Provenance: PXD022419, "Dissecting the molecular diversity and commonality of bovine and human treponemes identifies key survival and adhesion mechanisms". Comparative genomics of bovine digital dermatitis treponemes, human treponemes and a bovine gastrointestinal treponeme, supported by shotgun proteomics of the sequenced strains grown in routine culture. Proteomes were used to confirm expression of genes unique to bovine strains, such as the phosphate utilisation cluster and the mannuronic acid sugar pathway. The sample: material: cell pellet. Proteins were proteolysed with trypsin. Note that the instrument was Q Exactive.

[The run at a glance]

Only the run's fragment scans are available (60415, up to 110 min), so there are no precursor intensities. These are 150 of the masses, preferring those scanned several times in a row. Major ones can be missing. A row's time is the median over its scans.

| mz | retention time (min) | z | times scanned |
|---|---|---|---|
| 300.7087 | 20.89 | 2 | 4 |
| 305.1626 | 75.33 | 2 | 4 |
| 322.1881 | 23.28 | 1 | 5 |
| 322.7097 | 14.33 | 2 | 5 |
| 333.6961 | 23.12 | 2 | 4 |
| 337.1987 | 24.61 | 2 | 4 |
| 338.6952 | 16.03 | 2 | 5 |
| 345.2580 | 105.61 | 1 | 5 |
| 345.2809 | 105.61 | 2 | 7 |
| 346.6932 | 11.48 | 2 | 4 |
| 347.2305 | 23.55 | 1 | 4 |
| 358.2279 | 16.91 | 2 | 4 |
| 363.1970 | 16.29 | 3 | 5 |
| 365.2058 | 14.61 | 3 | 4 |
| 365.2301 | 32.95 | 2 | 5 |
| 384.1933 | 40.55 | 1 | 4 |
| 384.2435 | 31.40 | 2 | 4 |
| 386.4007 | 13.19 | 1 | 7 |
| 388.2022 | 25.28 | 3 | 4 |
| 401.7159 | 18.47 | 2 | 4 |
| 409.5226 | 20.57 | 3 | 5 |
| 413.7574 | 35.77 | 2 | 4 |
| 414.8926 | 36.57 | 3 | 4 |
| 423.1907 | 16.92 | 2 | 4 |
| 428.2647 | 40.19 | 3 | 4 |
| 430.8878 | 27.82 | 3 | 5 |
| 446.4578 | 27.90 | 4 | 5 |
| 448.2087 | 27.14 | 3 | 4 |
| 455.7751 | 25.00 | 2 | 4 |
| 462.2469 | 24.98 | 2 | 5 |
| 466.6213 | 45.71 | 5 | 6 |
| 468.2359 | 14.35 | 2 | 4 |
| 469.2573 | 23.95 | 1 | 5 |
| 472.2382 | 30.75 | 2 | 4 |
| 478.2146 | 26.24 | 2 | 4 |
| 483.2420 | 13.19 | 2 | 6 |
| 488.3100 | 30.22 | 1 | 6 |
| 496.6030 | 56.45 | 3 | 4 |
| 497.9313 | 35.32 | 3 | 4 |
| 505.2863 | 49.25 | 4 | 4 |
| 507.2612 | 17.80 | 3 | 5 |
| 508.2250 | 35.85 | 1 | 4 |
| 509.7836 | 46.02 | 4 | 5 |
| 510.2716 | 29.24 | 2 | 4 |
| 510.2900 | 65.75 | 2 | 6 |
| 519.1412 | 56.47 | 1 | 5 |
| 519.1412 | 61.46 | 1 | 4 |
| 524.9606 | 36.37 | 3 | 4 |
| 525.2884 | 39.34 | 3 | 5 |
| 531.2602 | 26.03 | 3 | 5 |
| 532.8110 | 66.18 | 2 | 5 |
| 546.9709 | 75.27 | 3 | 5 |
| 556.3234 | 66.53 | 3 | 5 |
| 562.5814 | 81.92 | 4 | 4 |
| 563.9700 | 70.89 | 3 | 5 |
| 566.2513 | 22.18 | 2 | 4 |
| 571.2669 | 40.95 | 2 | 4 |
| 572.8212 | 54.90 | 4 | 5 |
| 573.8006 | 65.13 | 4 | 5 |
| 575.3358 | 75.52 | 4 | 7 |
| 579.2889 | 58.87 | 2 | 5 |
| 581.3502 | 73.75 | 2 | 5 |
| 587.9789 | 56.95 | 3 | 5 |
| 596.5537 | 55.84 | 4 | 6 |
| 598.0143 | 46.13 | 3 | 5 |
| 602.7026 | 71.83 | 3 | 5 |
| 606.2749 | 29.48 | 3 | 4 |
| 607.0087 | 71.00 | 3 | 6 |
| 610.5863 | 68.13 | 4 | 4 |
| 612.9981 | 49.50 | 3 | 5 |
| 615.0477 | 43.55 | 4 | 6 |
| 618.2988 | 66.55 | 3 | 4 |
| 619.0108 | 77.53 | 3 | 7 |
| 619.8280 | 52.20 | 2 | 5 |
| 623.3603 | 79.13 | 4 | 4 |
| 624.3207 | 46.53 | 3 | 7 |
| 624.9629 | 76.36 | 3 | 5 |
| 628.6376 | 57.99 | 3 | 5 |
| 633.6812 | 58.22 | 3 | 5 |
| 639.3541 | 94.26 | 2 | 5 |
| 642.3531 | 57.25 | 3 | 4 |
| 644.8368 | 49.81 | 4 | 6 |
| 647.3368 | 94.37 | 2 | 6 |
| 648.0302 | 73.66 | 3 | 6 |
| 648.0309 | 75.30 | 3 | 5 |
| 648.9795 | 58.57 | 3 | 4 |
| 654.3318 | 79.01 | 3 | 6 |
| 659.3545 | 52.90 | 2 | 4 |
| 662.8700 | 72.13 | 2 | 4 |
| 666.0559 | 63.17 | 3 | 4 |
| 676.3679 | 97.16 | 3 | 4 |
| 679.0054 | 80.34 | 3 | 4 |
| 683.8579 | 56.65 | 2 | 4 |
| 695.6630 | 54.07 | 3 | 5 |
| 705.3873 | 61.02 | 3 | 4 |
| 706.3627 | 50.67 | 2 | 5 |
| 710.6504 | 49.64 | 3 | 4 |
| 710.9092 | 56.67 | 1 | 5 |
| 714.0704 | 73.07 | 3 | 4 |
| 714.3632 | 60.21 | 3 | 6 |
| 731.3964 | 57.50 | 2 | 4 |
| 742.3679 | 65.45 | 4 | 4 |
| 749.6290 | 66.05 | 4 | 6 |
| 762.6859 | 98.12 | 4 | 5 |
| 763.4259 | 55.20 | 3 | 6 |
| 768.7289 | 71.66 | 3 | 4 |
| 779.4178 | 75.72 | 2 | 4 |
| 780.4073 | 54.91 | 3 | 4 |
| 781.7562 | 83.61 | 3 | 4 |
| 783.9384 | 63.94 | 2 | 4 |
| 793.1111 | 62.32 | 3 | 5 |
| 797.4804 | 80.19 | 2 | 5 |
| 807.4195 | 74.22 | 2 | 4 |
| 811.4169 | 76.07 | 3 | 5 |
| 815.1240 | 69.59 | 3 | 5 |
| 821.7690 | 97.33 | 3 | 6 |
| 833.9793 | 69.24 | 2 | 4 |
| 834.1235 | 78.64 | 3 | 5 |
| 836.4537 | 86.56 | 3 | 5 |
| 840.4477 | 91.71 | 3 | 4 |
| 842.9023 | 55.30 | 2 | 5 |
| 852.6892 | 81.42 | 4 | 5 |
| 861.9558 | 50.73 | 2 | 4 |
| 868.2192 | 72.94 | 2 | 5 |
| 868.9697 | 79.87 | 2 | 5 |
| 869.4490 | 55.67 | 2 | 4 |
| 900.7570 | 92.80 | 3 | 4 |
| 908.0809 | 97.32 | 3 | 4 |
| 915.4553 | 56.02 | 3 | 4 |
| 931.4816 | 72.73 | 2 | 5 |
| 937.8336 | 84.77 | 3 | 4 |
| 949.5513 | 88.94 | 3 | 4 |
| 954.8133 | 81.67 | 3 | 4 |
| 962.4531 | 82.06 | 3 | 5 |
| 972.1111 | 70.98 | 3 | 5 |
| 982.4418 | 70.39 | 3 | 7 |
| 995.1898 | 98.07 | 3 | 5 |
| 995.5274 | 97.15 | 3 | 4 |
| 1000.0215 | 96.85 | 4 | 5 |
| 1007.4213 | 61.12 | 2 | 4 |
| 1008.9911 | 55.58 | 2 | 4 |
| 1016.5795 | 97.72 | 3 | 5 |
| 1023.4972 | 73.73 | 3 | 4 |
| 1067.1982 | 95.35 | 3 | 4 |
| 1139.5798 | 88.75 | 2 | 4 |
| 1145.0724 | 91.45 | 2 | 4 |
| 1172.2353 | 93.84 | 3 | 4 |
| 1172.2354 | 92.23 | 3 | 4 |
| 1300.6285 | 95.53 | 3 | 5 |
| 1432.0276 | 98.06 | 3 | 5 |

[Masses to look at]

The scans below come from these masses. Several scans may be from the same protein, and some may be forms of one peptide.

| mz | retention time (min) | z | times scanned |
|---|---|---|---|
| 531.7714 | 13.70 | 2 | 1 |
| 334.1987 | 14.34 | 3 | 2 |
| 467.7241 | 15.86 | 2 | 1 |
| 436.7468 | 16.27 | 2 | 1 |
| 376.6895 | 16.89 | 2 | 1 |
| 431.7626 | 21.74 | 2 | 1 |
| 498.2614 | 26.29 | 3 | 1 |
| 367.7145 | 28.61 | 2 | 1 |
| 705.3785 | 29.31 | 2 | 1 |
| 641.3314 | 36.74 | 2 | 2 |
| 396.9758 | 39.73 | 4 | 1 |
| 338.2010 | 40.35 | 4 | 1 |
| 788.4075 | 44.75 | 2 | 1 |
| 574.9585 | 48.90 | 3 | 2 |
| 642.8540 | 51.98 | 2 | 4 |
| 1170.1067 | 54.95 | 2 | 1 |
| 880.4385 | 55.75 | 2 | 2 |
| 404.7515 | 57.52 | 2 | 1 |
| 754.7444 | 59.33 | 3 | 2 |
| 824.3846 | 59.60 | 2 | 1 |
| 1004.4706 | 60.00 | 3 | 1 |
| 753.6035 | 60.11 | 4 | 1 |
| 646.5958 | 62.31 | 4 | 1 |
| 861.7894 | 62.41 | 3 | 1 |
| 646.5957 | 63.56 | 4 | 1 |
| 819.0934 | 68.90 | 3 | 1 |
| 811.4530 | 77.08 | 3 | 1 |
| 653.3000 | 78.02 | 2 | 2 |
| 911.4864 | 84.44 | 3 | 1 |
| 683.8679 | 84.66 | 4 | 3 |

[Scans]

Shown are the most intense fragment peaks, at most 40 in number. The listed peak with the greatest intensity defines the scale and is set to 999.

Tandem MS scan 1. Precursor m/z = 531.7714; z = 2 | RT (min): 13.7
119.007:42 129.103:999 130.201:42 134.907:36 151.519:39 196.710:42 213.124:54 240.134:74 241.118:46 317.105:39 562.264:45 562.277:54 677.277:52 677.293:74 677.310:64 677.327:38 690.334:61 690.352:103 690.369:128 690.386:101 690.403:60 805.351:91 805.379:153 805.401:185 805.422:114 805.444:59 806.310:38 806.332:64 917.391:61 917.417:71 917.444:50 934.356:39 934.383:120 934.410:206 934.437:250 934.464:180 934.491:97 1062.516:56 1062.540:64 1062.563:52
Assignments:
* 690.369 = y5
* 805.401 = y6 +D
* 934.437 = y7 +E
* 129.103 = y1-18
* 917.417 = y7-17
* 240.134 = b2-18
* 241.118 = b2-17
* 1062.540 = parent
Likeliest peptide: KEDSNWRK 0.90

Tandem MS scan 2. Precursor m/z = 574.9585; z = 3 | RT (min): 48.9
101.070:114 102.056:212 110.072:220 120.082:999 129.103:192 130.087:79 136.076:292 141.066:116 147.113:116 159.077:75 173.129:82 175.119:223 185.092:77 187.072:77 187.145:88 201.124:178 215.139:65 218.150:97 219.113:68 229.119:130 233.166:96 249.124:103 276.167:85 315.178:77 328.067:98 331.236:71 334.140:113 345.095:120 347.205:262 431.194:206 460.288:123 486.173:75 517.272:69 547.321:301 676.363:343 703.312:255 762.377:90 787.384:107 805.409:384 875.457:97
Assignments:
* 175.119 = y1 +R
* 276.167 = y2 +T
* 347.205 = y3 +A
* 460.288 = y4 +I
* 547.321 = y5 +S
* 676.363 = y6 +E
* 805.409 = y7 +E
* 229.119 = b2 +VE
* 201.124 = a2
* 101.070 = Q immonium
* 102.056 = E immonium
* 136.076 = Y immonium
Likeliest peptide: VEQPSYTIEESIATR 0.99

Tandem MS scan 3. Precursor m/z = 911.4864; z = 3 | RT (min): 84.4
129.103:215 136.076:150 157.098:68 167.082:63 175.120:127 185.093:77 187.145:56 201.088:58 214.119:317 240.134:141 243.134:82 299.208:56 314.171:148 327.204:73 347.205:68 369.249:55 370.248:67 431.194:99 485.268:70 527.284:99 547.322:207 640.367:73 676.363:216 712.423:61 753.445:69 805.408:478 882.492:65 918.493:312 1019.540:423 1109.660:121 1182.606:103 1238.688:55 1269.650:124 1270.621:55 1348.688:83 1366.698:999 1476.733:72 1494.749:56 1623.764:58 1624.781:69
Relative to scan 2, the neutral mass is about 1009.58 Da heavier. The peaks in common include that scan's y1, y3, y5, y6 and y7.
Assignments:
* 175.120 = y1 +R
* 347.205 = y3 +AT
* 547.322 = y5 +SI
* 676.363 = y6 +E
* 805.408 = y7 +E
* 918.493 = y8 +I
* 1019.540 = y9 +T
* 1182.606 = y10 +Y
* 1366.698 = y12 +PS
* 1494.749 = y13 +Q
* 214.119 = b3 +GGV
* 327.204 = b4 +L
* 527.284 = b6 +AE
* 640.367 = b7 +L
* 753.445 = b8 +L
* 882.492 = b9 +E
* 1109.660 = b11 +KV
* 1348.688 = y12-18
* 1476.733 = y13-18
* 299.208 = a4
* 129.103 = internal-GV-28
* 157.098 = internal-GV
* 167.082 = internal-PS-18
* 185.093 = internal-PS
* 201.088 = internal-AE
* 243.134 = internal-EL
* 314.171 = internal-LAE
* 136.076 = Y immonium
Likeliest peptide: GGVLAELLEKVEQPSYTIEESIATR 0.99

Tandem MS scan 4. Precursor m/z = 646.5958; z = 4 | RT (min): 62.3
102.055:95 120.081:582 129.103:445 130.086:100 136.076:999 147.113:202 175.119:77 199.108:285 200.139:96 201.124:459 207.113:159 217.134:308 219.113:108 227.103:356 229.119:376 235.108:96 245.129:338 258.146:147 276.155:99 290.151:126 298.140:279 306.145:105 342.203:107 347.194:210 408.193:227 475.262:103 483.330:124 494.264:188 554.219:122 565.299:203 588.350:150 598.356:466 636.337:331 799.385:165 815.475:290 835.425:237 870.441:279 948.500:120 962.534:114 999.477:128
Assignments:
* 147.113 = y1 +K
* 276.155 = y2 +E
* 347.194 = y3 +A
* 494.264 = y4 +F
* 565.299 = y5 +A
* 636.337 = y6 +A
* 870.441 = y8 +AY
* 999.477 = y9 +E
* 200.139 = b2 +KA
* 483.330 = b5 +LGL
* 598.356 = b6 +D
* 129.103 = y1-18
* 130.086 = y1-17
* 258.146 = y2-18
* 199.108 = internal-PE-28
* 201.124 = internal-LD-28
* 207.113 = internal-AY-28
* 217.134 = internal-PF-28
* 219.113 = internal-AF
* 227.103 = internal-PE
* 229.119 = internal-LD
* 235.108 = internal-AY
* 245.129 = internal-PF
* 290.151 = internal-AAF
* 298.140 = internal-APE
* 306.145 = internal-AYA
* 408.193 = internal-PFY
* 102.055 = E immonium
* 120.081 = F immonium
* 136.076 = Y immonium
Likeliest peptide: KALGLDPSKPFYVAPEAYAAFAEK 0.99

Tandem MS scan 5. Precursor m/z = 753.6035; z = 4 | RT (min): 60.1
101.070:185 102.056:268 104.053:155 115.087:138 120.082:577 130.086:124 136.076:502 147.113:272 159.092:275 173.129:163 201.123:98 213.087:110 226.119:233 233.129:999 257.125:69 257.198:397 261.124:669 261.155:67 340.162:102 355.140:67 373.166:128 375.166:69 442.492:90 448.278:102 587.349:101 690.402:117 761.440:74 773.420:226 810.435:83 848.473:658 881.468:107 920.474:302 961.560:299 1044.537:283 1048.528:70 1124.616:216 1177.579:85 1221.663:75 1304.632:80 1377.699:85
Assignments:
* 147.113 = y1 +K
* 587.349 = y6
* 773.420 = y8 +GE
* 920.474 = y9 +F
* 1048.528 = y10 +Q
* 1177.579 = y11 +E
* 1377.699 = y13 +SI
* 130.086 = y1-17
* 257.198 = y2-18
* 355.140 = b3-17
* 101.070 = a1
* 226.119 = internal-GPA
* 340.162 = internal-PQN
* 102.056 = E immonium
* 120.082 = F immonium
* 159.092 = W immonium
Likeliest peptide: QGWEGLTESPQNC[Carbamidomethyl]FSIEQFGESGPAKK 0.90

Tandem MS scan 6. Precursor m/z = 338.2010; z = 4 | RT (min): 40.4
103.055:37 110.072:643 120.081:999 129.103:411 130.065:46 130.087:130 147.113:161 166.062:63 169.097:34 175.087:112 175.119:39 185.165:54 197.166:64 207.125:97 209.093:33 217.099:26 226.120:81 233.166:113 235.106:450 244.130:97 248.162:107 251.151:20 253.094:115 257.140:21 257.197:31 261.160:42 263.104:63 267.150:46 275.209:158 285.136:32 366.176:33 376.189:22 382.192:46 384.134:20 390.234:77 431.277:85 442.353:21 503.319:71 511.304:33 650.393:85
Assignments: no ion series assigned
Likeliest peptide: none found

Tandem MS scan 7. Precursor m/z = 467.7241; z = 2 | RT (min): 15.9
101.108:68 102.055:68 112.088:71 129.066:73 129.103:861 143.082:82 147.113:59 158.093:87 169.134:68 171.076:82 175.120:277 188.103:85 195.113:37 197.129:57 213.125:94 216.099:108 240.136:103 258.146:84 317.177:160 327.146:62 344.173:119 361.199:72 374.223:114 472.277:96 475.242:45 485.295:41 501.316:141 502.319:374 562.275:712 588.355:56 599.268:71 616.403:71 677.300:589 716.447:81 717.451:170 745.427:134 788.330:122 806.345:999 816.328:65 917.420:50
Against scan 1, this peptide measures about 128.09 Da lighter. Shifted by that mass: that scan's y5 to 562.275 (y4 here), y6 to 677.300 (y5 here), y7 to 806.345 (y6 here).
Assignments:
* 175.120 = y1 +R
* 361.199 = y2 +W
* 475.242 = y3 +N
* 562.275 = y4 +S
* 677.300 = y5 +D
* 806.345 = y6 +E
* 258.146 = b2 +KE
* 158.093 = y1-17
* 344.173 = y2-17
* 788.330 = y6-18
* 240.136 = b2-18
* 101.108 = a1
* 102.055 = E immonium
* 112.088 = R-17 immonium
Likeliest peptide: KEDSNWR 0.99

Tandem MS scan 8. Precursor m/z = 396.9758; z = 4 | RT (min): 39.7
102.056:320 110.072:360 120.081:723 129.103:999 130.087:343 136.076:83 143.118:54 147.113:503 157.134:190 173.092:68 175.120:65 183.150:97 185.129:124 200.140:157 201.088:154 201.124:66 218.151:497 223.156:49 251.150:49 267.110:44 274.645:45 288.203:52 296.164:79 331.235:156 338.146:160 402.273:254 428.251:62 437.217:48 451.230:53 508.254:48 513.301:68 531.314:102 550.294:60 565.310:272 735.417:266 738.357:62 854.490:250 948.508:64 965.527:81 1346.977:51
Assignments:
* 147.113 = y1 +K
* 218.151 = y2 +A
* 331.235 = y3 +L
* 402.273 = y4 +A
* 531.314 = y5 +E
* 428.251 = b4
* 565.310 = b5 +H
* 735.417 = b7 +LG
* 129.103 = y1-18
* 130.087 = y1-17
* 200.140 = y2-18
* 201.124 = y2-17
* 513.301 = y5-18
* 274.645 = b5-17^2+
* 965.527 = b9-18
* 157.134 = internal-AL-28
* 173.092 = internal-TA
* 185.129 = internal-AL
* 201.088 = internal-AE
* 223.156 = internal-HL-28
* 251.150 = internal-HL
* 267.110 = internal-EH
* 338.146 = internal-AEH
* 437.217 = internal-VAEH
* 451.230 = internal-AEHL
* 102.056 = E immonium
* 110.072 = H immonium
* 120.081 = F immonium
Likeliest peptide: KVAEHLGFTAEALAK 0.99

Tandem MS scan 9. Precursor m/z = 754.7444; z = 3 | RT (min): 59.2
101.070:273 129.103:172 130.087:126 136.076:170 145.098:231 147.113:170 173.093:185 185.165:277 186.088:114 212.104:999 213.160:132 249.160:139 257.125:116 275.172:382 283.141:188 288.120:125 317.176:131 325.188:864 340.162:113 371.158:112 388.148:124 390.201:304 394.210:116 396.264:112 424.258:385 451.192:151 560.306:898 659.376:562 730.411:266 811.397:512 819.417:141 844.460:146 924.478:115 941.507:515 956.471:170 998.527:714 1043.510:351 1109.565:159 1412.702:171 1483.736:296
Assignments:
* 147.113 = y1 +K
* 275.172 = y3 +GA
* 390.201 = y4 +D
* 560.306 = y6 +GI
* 659.376 = y7 +V
* 730.411 = y8 +A
* 844.460 = y9 +N
* 941.507 = y10 +P
* 998.527 = y11 +G
* 213.160 = b2 +VL
* 424.258 = b4 +PN
* 129.103 = y1-18
* 130.087 = y1-17
* 924.478 = y10-17
* 1109.565 = y12-17
* 185.165 = a2
* 396.264 = a4
* 186.088 = internal-QG
* 212.104 = internal-PN
* 283.141 = internal-QGP
* 325.188 = internal-LPN
* 340.162 = internal-GPNA
* 101.070 = Q immonium
Likeliest peptide: VLPNLVGGSADLQGPNAVGIDGAK 0.90
Probably mixed in: TADTIYIAGQALSHC[Carbamidomethyl]VANTVR, 3+, precursor 754.39. Ions: b2 173.093, b3 288.120, y7 819.417, y8 956.471, y9 1043.510

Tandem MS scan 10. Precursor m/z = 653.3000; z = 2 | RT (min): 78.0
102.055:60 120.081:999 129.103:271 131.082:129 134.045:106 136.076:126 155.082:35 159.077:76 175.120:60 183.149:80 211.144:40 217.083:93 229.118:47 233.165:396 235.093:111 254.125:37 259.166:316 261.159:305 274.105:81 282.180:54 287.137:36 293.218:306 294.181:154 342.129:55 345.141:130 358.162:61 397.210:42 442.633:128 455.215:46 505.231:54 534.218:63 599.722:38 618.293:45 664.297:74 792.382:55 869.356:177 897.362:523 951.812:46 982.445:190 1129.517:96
Assignments: no ion series assigned
Likeliest peptide: unassigned

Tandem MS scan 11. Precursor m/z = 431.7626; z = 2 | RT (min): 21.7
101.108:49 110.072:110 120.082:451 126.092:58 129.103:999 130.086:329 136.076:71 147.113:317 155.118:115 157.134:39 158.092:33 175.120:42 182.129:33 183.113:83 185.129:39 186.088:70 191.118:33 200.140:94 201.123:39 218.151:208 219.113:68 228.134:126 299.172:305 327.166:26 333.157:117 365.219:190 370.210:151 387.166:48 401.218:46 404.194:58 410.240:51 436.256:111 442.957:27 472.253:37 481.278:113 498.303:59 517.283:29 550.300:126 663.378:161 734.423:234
Assignments:
* 147.113 = y1 +K
* 218.151 = y2 +A
* 365.219 = y3 +F
* 436.256 = y4 +A
* 550.300 = y5 +N
* 663.378 = y6 +L
* 734.423 = y7 +A
* 200.140 = b2 +KA
* 498.303 = b5 +LNA
* 129.103 = y1-18
* 130.086 = y1-17
* 201.123 = y2-17
* 182.129 = b2-18
* 183.113 = b2-17
* 410.240 = b4-17
* 481.278 = b5-17
* 101.108 = a1
* 157.134 = internal-AL-28
* 158.092 = internal-NA-28
* 185.129 = internal-AL
* 186.088 = internal-NA
* 191.118 = internal-AF-28
* 219.113 = internal-AF
* 228.134 = internal-LN
* 299.172 = internal-ALN
* 333.157 = internal-NAF
* 370.210 = internal-ALNA
* 404.194 = internal-NAFA
* 120.082 = F immonium
Likeliest peptide: KALNAFAK 0.99

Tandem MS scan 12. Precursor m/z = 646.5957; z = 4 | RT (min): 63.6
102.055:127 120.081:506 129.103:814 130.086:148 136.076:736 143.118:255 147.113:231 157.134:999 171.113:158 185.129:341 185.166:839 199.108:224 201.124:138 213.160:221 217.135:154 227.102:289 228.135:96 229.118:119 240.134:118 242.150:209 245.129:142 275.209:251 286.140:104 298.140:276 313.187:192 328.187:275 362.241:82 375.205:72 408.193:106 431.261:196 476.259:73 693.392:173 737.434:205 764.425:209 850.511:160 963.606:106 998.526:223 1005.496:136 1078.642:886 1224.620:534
Assignments:
* 147.113 = y1 +K
* 275.209 = y2 +K
* 693.392 = y6
* 764.425 = y7 +A
* 998.526 = y9 +AY
* 1224.620 = y11 +PE
* 185.129 = b2 +AL
* 242.150 = b3 +G
* 129.103 = y1-18
* 130.086 = y1-17
* 157.134 = a2
* 143.118 = internal-LG-28
* 171.113 = internal-LG
* 199.108 = internal-PE-28
* 201.124 = internal-LD-28
* 217.135 = internal-PF-28
* 227.102 = internal-PE
* 229.118 = internal-LD
* 245.129 = internal-PF
* 286.140 = internal-GLD
* 298.140 = internal-APE
* 313.187 = internal-PSK
* 408.193 = internal-PFY
* 102.055 = E immonium
* 120.081 = F immonium
* 136.076 = Y immonium
Likeliest peptide: ALGLDPSKPFYVAPEAYAAFAEKK 0.90

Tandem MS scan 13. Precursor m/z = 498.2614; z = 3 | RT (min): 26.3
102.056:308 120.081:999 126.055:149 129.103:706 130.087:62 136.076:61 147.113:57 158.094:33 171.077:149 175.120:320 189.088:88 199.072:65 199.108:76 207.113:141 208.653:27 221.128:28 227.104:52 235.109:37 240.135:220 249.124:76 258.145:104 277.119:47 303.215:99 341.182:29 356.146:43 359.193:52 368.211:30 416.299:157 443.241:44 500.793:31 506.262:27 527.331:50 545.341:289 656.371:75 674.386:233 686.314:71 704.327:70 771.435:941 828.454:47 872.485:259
Assignments:
* 175.120 = y1 +R
* 303.215 = y2 +K
* 416.299 = y3 +L
* 208.653 = y3^2+
* 545.341 = y4 +E
* 674.386 = y5 +E
* 771.435 = y6 +P
* 872.485 = y7 +T
* 500.793 = y8^2+ +K
* 158.094 = y1-17
* 527.331 = y4-18
* 656.371 = y5-18
* 199.072 = b2-18
* 704.327 = b6-18
* 102.056 = a1
* 189.088 = a2
* 199.108 = internal-TP
* 207.113 = internal-SF-28
* 227.104 = internal-PE
* 235.109 = internal-SF
* 240.135 = internal-EK-18
* 249.124 = internal-FE-28
* 258.145 = internal-EK
* 277.119 = internal-FE
* 341.182 = internal-EKT-18
* 356.146 = internal-PEE
* 359.193 = internal-EKT
* 506.262 = internal-FEKT
* 120.081 = F immonium
Likeliest peptide: ESFEKTPEELKR 0.99

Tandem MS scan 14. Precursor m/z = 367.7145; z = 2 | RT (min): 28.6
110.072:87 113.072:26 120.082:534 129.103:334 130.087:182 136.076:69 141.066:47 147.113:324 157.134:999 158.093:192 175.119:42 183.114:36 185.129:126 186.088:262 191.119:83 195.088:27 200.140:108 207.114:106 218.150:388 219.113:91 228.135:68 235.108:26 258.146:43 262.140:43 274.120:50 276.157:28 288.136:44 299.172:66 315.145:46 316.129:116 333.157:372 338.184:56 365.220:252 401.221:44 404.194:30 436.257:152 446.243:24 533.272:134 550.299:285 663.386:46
Relative to scan 11, the neutral mass is about 128.10 Da lighter. Shared peaks include that scan's y1, y2, y3, y4, y5 and y6.
Assignments:
* 147.113 = y1 +K
* 218.150 = y2 +A
* 365.220 = y3 +F
* 436.257 = y4 +A
* 550.299 = y5 +N
* 663.386 = y6 +L
* 185.129 = b2 +AL
* 299.172 = b3 +N
* 129.103 = y1-18
* 130.087 = y1-17
* 200.140 = y2-18
* 533.272 = y5-17
* 157.134 = a2
* 158.093 = internal-NA-28
* 186.088 = internal-NA
* 191.119 = internal-AF-28
* 219.113 = internal-AF
* 228.135 = internal-LN
* 333.157 = internal-NAF
* 404.194 = internal-NAFA
* 446.243 = internal-LNAF
* 120.082 = F immonium
Likeliest peptide: ALNAFAK 0.99

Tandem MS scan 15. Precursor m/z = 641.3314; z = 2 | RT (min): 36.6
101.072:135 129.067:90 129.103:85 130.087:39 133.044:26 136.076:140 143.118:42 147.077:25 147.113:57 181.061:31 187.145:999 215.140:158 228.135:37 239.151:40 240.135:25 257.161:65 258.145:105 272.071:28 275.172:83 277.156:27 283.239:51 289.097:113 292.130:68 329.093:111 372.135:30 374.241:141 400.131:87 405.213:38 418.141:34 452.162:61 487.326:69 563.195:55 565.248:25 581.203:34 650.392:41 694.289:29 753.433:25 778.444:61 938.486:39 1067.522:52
Assignments:
* 147.113 = y1 +K
* 275.172 = y2 +Q
* 374.241 = y3 +V
* 487.326 = y4 +I
* 650.392 = y5 +Y
* 778.444 = y7 +GA
* 938.486 = y8 +C[Carbamidomethyl]
* 1067.522 = y9 +E
* 215.140 = b2 +TI
* 129.103 = y1-18
* 130.087 = y1-17
* 257.161 = y2-18
* 258.145 = y2-17
* 187.145 = a2
* 129.067 = internal-GA
* 228.135 = internal-VQ
* 277.156 = internal-YI
* 289.097 = internal-C[Carbamidomethyl]GA
* 292.130 = internal-GAY
* 405.213 = internal-GAYI
* 418.141 = internal-EC[Carbamidomethyl]GA
* 452.162 = internal-C[Carbamidomethyl]GAY
* 101.072 = Q immonium
* 133.044 = C(cam) immonium
* 136.076 = Y immonium
Likeliest peptide: TIEC[Carbamidomethyl]GAYIVQK 0.99

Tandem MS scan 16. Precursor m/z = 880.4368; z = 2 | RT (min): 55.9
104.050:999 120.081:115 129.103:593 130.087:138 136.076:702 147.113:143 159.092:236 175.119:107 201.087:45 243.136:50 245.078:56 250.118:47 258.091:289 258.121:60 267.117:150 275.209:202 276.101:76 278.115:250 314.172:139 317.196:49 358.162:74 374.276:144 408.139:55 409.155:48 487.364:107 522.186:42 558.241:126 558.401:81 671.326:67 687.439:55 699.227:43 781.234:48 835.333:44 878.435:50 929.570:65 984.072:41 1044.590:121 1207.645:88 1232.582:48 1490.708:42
Assignments:
* 147.113 = y1 +K
* 275.209 = y2 +K
* 374.276 = y3 +V
* 487.364 = y4 +L
* 558.401 = y5 +A
* 687.439 = y6 +E
* 929.570 = y8 +EI
* 1044.590 = y9 +D
* 1207.645 = y10 +Y
* 276.101 = b3 +GSM
* 129.103 = y1-18
* 130.087 = y1-17
* 258.091 = b3-18
* 201.087 = internal-EA
* 243.136 = internal-EI
* 245.078 = internal-DE
* 250.118 = internal-YN-28
* 278.115 = internal-YN
* 314.172 = internal-IEA
* 358.162 = internal-DEI
* 408.139 = internal-YDE
* 409.155 = internal-MYN
* 522.186 = internal-NYDE
* 104.050 = M immonium
* 136.076 = Y immonium
Likeliest peptide: GSMYNYDEIEALVKK 0.99

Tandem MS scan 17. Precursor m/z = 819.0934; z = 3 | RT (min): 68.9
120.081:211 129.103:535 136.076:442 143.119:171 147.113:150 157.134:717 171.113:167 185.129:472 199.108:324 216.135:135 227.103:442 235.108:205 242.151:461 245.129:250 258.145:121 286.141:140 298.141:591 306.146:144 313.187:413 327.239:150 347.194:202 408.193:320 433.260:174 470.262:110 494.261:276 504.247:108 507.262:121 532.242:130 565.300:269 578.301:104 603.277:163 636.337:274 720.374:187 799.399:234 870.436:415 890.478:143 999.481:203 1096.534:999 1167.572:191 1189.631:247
Compared with scan 12, this peptide measures about 128.10 Da lighter. The peaks in common include that scan's b2, b3 and y1. Moved by the same mass: that scan's y6 to 565.300 (y5 here), y7 to 636.337 (y6 here), y9 to 870.436 (y8 here), y11 to 1096.534 (y10 here).
Assignments:
* 147.113 = y1 +K
* 347.194 = y3 +AE
* 494.261 = y4 +F
* 565.300 = y5 +A
* 636.337 = y6 +A
* 799.399 = y7 +Y
* 870.436 = y8 +A
* 999.481 = y9 +E
* 1096.534 = y10 +P
* 1167.572 = y11 +A
* 185.129 = b2 +AL
* 242.151 = b3 +G
* 470.262 = b5 +LD
* 1189.631 = b11
* 129.103 = y1-18
* 258.145 = y2-18
* 157.134 = a2
* 143.119 = internal-LG-28
* 171.113 = internal-LG
* 199.108 = internal-PE-28
* 216.135 = internal-SK
* 227.103 = internal-PE
* 235.108 = internal-AY
* 245.129 = internal-PF
* 286.141 = internal-GLD
* 298.141 = internal-APE
* 306.146 = internal-AYA
* 313.187 = internal-PSK
* 408.193 = internal-PFY
* 507.262 = internal-PFYV
* 532.242 = internal-PEAYA
* 578.301 = internal-PFYVA
* 603.277 = internal-PEAYAA
* 720.374 = internal-PSKPFY
* 120.081 = F immonium
* 136.076 = Y immonium
Likeliest peptide: ALGLDPSKPFYVAPEAYAAFAEK 0.99

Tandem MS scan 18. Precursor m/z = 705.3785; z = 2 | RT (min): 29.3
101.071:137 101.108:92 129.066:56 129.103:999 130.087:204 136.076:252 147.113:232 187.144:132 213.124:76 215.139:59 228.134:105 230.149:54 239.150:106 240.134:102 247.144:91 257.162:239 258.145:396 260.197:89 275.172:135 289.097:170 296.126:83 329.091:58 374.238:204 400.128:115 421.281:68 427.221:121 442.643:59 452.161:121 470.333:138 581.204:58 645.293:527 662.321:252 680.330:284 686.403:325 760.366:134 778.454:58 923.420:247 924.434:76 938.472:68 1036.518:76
Relative to scan 15, this peptide measures about 128.09 Da heavier. Recurring here: scan 15's y1, y2, y3, y7 and y8.
Assignments:
* 147.113 = y1 +K
* 275.172 = y2 +Q
* 374.238 = y3 +V
* 778.454 = y7
* 938.472 = y8 +C[Carbamidomethyl]
* 230.149 = b2 +KT
* 760.366 = b7
* 923.420 = b8 +Y
* 1036.518 = b9 +I
* 129.103 = y1-18
* 130.087 = y1-17
* 257.162 = y2-18
* 258.145 = y2-17
* 213.124 = b2-17
* 101.108 = a1
* 289.097 = internal-C[Carbamidomethyl]GA
* 452.161 = internal-C[Carbamidomethyl]GAY
* 101.071 = Q immonium
* 136.076 = Y immonium
Likeliest peptide: KTIEC[Carbamidomethyl]GAYIVQK 0.99

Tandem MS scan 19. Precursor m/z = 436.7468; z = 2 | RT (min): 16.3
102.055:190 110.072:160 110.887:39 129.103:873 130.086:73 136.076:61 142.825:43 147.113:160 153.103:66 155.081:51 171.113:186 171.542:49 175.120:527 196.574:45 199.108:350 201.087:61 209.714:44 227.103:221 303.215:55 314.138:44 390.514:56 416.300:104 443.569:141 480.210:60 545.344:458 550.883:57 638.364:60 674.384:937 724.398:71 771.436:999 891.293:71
Against scan 13, the neutral mass is about 620.28 Da lighter. Recurring here: that scan's y1, y2, y3, y4, y5 and y6.
Assignments:
* 175.120 = y1 +R
* 303.215 = y2 +K
* 416.300 = y3 +L
* 545.344 = y4 +E
* 674.384 = y5 +E
* 771.436 = y6 +P
* 199.108 = b2 +TP
* 171.113 = a2
* 227.103 = internal-PE
* 102.055 = E immonium
Likeliest peptide: TPEELKR 0.99

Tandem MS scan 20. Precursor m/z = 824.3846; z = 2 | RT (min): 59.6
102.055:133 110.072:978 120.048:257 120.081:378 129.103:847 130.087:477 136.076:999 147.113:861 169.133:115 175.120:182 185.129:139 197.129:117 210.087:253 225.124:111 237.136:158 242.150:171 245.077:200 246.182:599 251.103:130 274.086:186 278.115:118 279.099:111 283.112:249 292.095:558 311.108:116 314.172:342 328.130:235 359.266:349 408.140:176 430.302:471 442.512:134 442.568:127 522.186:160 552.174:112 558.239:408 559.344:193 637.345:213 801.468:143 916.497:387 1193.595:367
Assignments:
* 147.113 = y1 +K
* 246.182 = y2 +V
* 359.266 = y3 +L
* 430.302 = y4 +A
* 559.344 = y5 +E
* 801.468 = y7 +EI
* 916.497 = y8 +D
* 1193.595 = y10 +NY
* 292.095 = b3 +GSM[Oxidation]
* 129.103 = y1-18
* 130.087 = y1-17
* 274.086 = b3-18
* 552.174 = b5-17
* 185.129 = internal-AL
* 245.077 = internal-DE
* 251.103 = internal-YD-28
* 278.115 = internal-YN
* 279.099 = internal-YD
* 283.112 = internal-M[Oxidation]Y-28
* 311.108 = internal-M[Oxidation]Y
* 314.172 = internal-IEA
* 408.140 = internal-YDE
* 522.186 = internal-NYDE
* 102.055 = E immonium
* 136.076 = Y immonium
Likeliest peptide: GSM[Oxidation]YNYDEIEALVK 0.99

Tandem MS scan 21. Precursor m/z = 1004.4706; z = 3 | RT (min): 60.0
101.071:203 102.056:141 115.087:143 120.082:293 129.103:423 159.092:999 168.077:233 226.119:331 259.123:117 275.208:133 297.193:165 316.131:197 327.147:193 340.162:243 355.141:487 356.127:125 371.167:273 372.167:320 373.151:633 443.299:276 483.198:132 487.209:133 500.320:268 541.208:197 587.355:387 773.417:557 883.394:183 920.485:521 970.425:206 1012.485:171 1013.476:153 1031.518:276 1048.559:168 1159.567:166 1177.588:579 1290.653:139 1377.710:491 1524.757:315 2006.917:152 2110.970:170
Same neutral mass as scan 5, at another charge and at about the same time. Shared peaks include scan 5's y6, y8, y9, y11 and y13.
Assignments:
* 275.208 = y2 +KK
* 443.299 = y4 +PA
* 500.320 = y5 +G
* 587.355 = y6 +S
* 773.417 = y8 +GE
* 920.485 = y9 +F
* 1177.588 = y11 +EQ
* 1377.710 = y13 +SI
* 1524.757 = y14 +F
* 1012.485 = y18^2+
* 2110.970 = y19 +S
* 372.167 = b3 +QGW
* 129.103 = y1-18
* 1031.518 = y10-17
* 1159.567 = y11-18
* 2006.917 = y18-17
* 168.077 = b2-18
* 355.141 = b3-17
* 483.198 = b4-18
* 541.208 = b5-17
* 883.394 = b8-18
* 970.425 = b9-18
* 101.071 = a1
* 226.119 = internal-PQ
* 297.193 = internal-PAK
* 316.131 = internal-WE
* 340.162 = internal-PQN
* 373.151 = internal-GWE
* 102.056 = E immonium
* 120.082 = F immonium
* 159.092 = W immonium
Likeliest peptide: QGWEGLTESPQNC[Carbamidomethyl]FSIEQFGESGPAKK 0.99

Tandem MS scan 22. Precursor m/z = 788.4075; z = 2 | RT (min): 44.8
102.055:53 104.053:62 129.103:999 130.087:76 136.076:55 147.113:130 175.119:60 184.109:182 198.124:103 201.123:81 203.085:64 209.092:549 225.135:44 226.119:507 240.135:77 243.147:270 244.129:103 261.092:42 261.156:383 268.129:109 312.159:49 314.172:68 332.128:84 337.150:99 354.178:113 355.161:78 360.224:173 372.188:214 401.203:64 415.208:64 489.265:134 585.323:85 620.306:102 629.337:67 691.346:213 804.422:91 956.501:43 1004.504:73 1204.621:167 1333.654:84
Assignments:
* 147.113 = y1 +K
* 1204.621 = y10
* 1333.654 = y11 +E
* 243.147 = b2 +KN
* 372.188 = b3 +E
* 629.337 = b5 +KE
* 129.103 = y1-18
* 130.087 = y1-17
* 225.135 = b2-18
* 226.119 = b2-17
* 354.178 = b3-18
* 355.161 = b3-17
* 102.055 = E immonium
* 136.076 = Y immonium
Likeliest peptide: KNEKEYPDTNPLK 0.90

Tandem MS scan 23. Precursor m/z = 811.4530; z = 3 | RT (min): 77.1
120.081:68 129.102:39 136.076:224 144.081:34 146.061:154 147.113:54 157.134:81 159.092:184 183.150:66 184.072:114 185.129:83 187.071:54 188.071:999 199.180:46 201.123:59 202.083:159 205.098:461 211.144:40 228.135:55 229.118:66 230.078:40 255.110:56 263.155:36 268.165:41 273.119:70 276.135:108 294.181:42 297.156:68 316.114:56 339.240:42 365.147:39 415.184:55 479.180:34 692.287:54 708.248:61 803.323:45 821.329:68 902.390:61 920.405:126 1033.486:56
Assignments: no ion series assigned
Likeliest peptide: no confident match

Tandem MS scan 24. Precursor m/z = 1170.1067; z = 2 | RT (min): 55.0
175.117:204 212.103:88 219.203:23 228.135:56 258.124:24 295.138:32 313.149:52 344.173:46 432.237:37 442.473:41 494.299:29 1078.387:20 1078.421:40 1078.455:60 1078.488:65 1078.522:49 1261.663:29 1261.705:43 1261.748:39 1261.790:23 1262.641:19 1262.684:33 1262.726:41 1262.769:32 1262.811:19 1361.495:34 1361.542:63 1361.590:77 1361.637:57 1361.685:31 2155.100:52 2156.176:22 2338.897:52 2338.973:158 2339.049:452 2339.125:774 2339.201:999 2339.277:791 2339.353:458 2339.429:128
Assignments:
* 175.117 = y1 +R
* 432.237 = y3 +AW
* 1078.488 = y9
* 1361.590 = y12 +PAD
* 2155.100 = y19
* 1261.705 = b12
* 344.173 = y2-17
* 2339.201 = parent
Likeliest peptide: AIPNTLVLRPADAEETSEAWR 0.90

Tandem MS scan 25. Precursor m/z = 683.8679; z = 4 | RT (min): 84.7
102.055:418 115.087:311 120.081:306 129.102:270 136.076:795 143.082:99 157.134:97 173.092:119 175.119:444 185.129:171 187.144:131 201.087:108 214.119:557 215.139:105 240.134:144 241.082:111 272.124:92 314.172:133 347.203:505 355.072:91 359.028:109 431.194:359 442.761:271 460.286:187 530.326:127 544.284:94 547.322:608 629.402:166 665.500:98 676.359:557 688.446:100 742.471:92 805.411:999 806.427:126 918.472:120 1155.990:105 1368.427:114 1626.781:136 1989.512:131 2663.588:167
Same neutral mass as scan 3, in a different charge state and at about the same time. The peaks in common include scan 3's b3, y1, y3, y5, y6, y7 and y8.
Assignments:
* 175.119 = y1 +R
* 347.203 = y3 +AT
* 460.286 = y4 +I
* 547.322 = y5 +S
* 676.359 = y6 +E
* 805.411 = y7 +E
* 918.472 = y8 +I
* 214.119 = b3 +GGV
* 157.134 = internal-LA-28
* 173.092 = internal-AT
* 185.129 = internal-LA
* 187.144 = internal-TI-28
* 201.087 = internal-AE
* 215.139 = internal-TI
* 314.172 = internal-LAE
* 102.055 = E immonium
* 136.076 = Y immonium
Likeliest peptide: GGVLAELLEKVEQPSYTIEESIATR 0.90

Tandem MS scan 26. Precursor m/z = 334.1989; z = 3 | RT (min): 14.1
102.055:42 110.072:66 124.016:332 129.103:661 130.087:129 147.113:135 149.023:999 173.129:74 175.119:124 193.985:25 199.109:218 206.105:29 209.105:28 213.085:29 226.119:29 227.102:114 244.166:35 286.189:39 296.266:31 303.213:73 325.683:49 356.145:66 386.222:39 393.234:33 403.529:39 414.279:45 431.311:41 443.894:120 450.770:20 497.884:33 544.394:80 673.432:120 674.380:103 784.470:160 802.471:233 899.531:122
Relative to scan 19, the neutral mass is about 128.10 Da heavier. The peaks in common include scan 19's b2. Shifted by that mass: that scan's y1 to 303.213 (y2 here), y2 to 431.311 (y3 here), y3 to 544.394 (y4 here), y4 to 673.432 (y5 here), y5 to 802.471 (y6 here).
Assignments:
* 147.113 = y1 +K
* 303.213 = y2 +R
* 431.311 = y3 +K
* 544.394 = y4 +L
* 673.432 = y5 +E
* 802.471 = y6 +E
* 899.531 = y7 +P
* 199.109 = b2 +TP
* 129.103 = y1-18
* 130.087 = y1-17
* 286.189 = y2-17
* 414.279 = y3-17
* 784.470 = y6-18
* 393.234 = y6-17^2+
* 356.145 = internal-PEE
* 102.055 = E immonium
Likeliest peptide: TPEELKRK 0.99

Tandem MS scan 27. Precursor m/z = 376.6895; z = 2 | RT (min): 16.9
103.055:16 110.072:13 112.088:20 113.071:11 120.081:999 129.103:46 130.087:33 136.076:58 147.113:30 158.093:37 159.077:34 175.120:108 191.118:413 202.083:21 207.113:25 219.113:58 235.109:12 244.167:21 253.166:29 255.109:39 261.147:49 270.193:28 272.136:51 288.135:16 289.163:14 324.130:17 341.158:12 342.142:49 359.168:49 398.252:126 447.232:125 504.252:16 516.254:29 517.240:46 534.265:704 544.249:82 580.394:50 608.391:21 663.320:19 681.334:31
Assignments:
* 175.120 = y1 +R
* 289.163 = y2 +N
* 447.232 = y4 +AS
* 534.265 = y5 +S
* 681.334 = y6 +F
* 219.113 = b2 +AF
* 158.093 = y1-17
* 272.136 = y2-17
* 516.254 = y5-18
* 517.240 = y5-17
* 663.320 = y6-18
* 288.135 = b3-18
* 359.168 = b4-18
* 191.118 = a2
* 159.077 = internal-SA
* 202.083 = internal-SN
* 207.113 = internal-FS-28
* 235.109 = internal-FS
* 112.088 = R-17 immonium
* 120.081 = F immonium
Likeliest peptide: AFSASNR 0.99

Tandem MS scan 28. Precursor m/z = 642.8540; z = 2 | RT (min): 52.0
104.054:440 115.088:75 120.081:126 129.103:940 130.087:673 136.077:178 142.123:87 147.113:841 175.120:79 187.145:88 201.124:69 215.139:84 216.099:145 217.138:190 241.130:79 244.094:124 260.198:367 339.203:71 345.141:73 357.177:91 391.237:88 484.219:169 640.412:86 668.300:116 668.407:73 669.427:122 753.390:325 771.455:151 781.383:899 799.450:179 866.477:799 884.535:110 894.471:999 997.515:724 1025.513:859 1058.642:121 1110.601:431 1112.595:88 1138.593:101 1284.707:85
Assignments:
* 147.113 = y1 +K
* 260.198 = y2 +L
* 391.237 = y3 +M
* 1058.642 = y9
* 484.219 = b4
* 668.300 = b6 +PS
* 781.383 = b7 +L
* 894.471 = b8 +I
* 1025.513 = b9 +M
* 1138.593 = b10 +L
* 129.103 = y1-18
* 130.087 = y1-17
* 753.390 = a7
* 866.477 = a8
* 997.515 = a9
* 1110.601 = a10
* 1284.707 = parent
* 201.124 = internal-SL
* 104.054 = M immonium
Likeliest peptide: [Gln->pyro-Glu]-QDTRPSLIMLK 0.99

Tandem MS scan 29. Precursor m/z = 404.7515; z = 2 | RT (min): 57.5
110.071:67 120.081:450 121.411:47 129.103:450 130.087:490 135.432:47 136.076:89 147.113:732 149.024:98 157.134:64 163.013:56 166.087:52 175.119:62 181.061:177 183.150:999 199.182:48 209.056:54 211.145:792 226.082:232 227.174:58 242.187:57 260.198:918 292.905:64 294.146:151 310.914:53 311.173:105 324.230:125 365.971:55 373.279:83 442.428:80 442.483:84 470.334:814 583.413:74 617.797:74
Assignments:
* 147.113 = y1 +K
* 260.198 = y2 +L
* 373.279 = y3 +I
* 470.334 = y4 +P
* 583.413 = y5 +L
* 226.082 = b2 +[Gln->pyro-Glu]-QN
* 129.103 = y1-18
* 130.087 = y1-17
* 242.187 = y2-18
* 209.056 = b2-17
* 311.173 = a3
* 183.150 = internal-LP-28
* 199.182 = internal-IL-28
* 211.145 = internal-LP
* 227.174 = internal-IL
* 324.230 = internal-LPI
Likeliest peptide: [Gln->pyro-Glu]-QNLPILK 0.99

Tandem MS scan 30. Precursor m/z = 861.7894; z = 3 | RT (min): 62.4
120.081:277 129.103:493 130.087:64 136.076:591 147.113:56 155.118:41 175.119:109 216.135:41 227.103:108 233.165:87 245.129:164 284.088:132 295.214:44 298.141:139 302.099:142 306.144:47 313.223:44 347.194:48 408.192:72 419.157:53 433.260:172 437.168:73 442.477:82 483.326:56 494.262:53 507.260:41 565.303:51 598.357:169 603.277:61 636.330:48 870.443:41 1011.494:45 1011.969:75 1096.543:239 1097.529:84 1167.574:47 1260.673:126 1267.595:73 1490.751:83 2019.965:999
Same neutral mass as scan 4, at another charge and at about the same time. Recurring here: that scan's b5, b6, y1, y3, y4, y5, y6 and y8.
Assignments:
* 147.113 = y1 +K
* 347.194 = y3 +AE
* 494.262 = y4 +F
* 565.303 = y5 +A
* 636.330 = y6 +A
* 870.443 = y8 +AY
* 1096.543 = y10 +PE
* 1167.574 = y11 +A
* 313.223 = b3 +KAL
* 483.326 = b5 +GL
* 598.357 = b6 +D
* 129.103 = y1-18
* 130.087 = y1-17
* 295.214 = b3-18
* 233.165 = b5-18^2+
* 298.141 = internal-APE
* 306.144 = internal-AYA
* 408.192 = internal-PFY
* 507.260 = internal-PFYV
* 603.277 = internal-PEAYAA
* 120.081 = F immonium
* 136.076 = Y immonium
Likeliest peptide: KALGLDPSKPFYVAPEAYAAFAEK 0.90

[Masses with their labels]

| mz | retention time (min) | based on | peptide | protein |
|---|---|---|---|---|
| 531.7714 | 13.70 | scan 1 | KEDSNWRK | tkt |
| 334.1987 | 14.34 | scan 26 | TPEELKRK | tkt |
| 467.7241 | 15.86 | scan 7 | KEDSNWR | tkt |
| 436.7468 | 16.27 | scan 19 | TPEELKR | tkt |
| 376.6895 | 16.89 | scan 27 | AFSASNR | tkt |
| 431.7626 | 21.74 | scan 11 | KALNAFAK | tkt |
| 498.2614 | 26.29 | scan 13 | ESFEKTPEELKR | tkt |
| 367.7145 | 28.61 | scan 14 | ALNAFAK | tkt |
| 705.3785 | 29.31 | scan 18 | KTIEC[Carbamidomethyl]GAYIVQK | tkt |
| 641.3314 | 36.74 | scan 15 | TIEC[Carbamidomethyl]GAYIVQK | tkt |
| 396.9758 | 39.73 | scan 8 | KVAEHLGFTAEALAK | tkt |
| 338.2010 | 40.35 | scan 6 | unlabelled | - |
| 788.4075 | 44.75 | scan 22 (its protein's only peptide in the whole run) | KNEKEYPDTNPLK | AAA+-type ATPase, SpoVK/Ycf46/Vps4 family (A0A1I3LNV4) (rests on one peptide) |
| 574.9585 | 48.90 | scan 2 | VEQPSYTIEESIATR | tkt |
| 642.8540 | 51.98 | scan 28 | [Gln->pyro-Glu]-QDTRPSLIMLK | tkt |
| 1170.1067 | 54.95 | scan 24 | AIPNTLVLRPADAEETSEAWR | tkt |
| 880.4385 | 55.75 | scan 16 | GSMYNYDEIEALVKK | tkt |
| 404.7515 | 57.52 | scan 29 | [Gln->pyro-Glu]-QNLPILK | tkt |
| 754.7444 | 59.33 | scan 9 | VLPNLVGGSADLQGPNAVGIDGAK | tkt |
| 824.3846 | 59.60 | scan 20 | GSM[Oxidation]YNYDEIEALVK | tkt |
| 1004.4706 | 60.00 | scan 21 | QGWEGLTESPQNC[Carbamidomethyl]FSIEQFGESGPAKK | tkt |
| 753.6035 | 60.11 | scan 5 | QGWEGLTESPQNC[Carbamidomethyl]FSIEQFGESGPAKK | tkt |
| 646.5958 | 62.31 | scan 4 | KALGLDPSKPFYVAPEAYAAFAEK | tkt |
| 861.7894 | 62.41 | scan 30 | KALGLDPSKPFYVAPEAYAAFAEK | tkt |
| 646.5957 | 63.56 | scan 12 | ALGLDPSKPFYVAPEAYAAFAEKK | tkt |
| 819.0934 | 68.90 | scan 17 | ALGLDPSKPFYVAPEAYAAFAEK | tkt |
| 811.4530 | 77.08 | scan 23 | unlabelled | - |
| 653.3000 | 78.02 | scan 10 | unlabelled | - |
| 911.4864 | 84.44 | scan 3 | GGVLAELLEKVEQPSYTIEESIATR | tkt |
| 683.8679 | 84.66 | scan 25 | GGVLAELLEKVEQPSYTIEESIATR | tkt |

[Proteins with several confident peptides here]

- Scans 1, 2, 3, 4, 5, 7, 8, 9, 11, 12, 13, 14, 15, 16, 17, 18, 19, 20, 21, 24, 25, 26, 27, 28, 29 and 30: 23 peptides of Transketolase (tkt, A0A0B7GWP7, Treponema phagedenis). These scans cover residues 217-231, 234-244, 275-299, 334-358, 363-401, 485-505, 522-547, 586-598 and 614-654 of its 656 residues.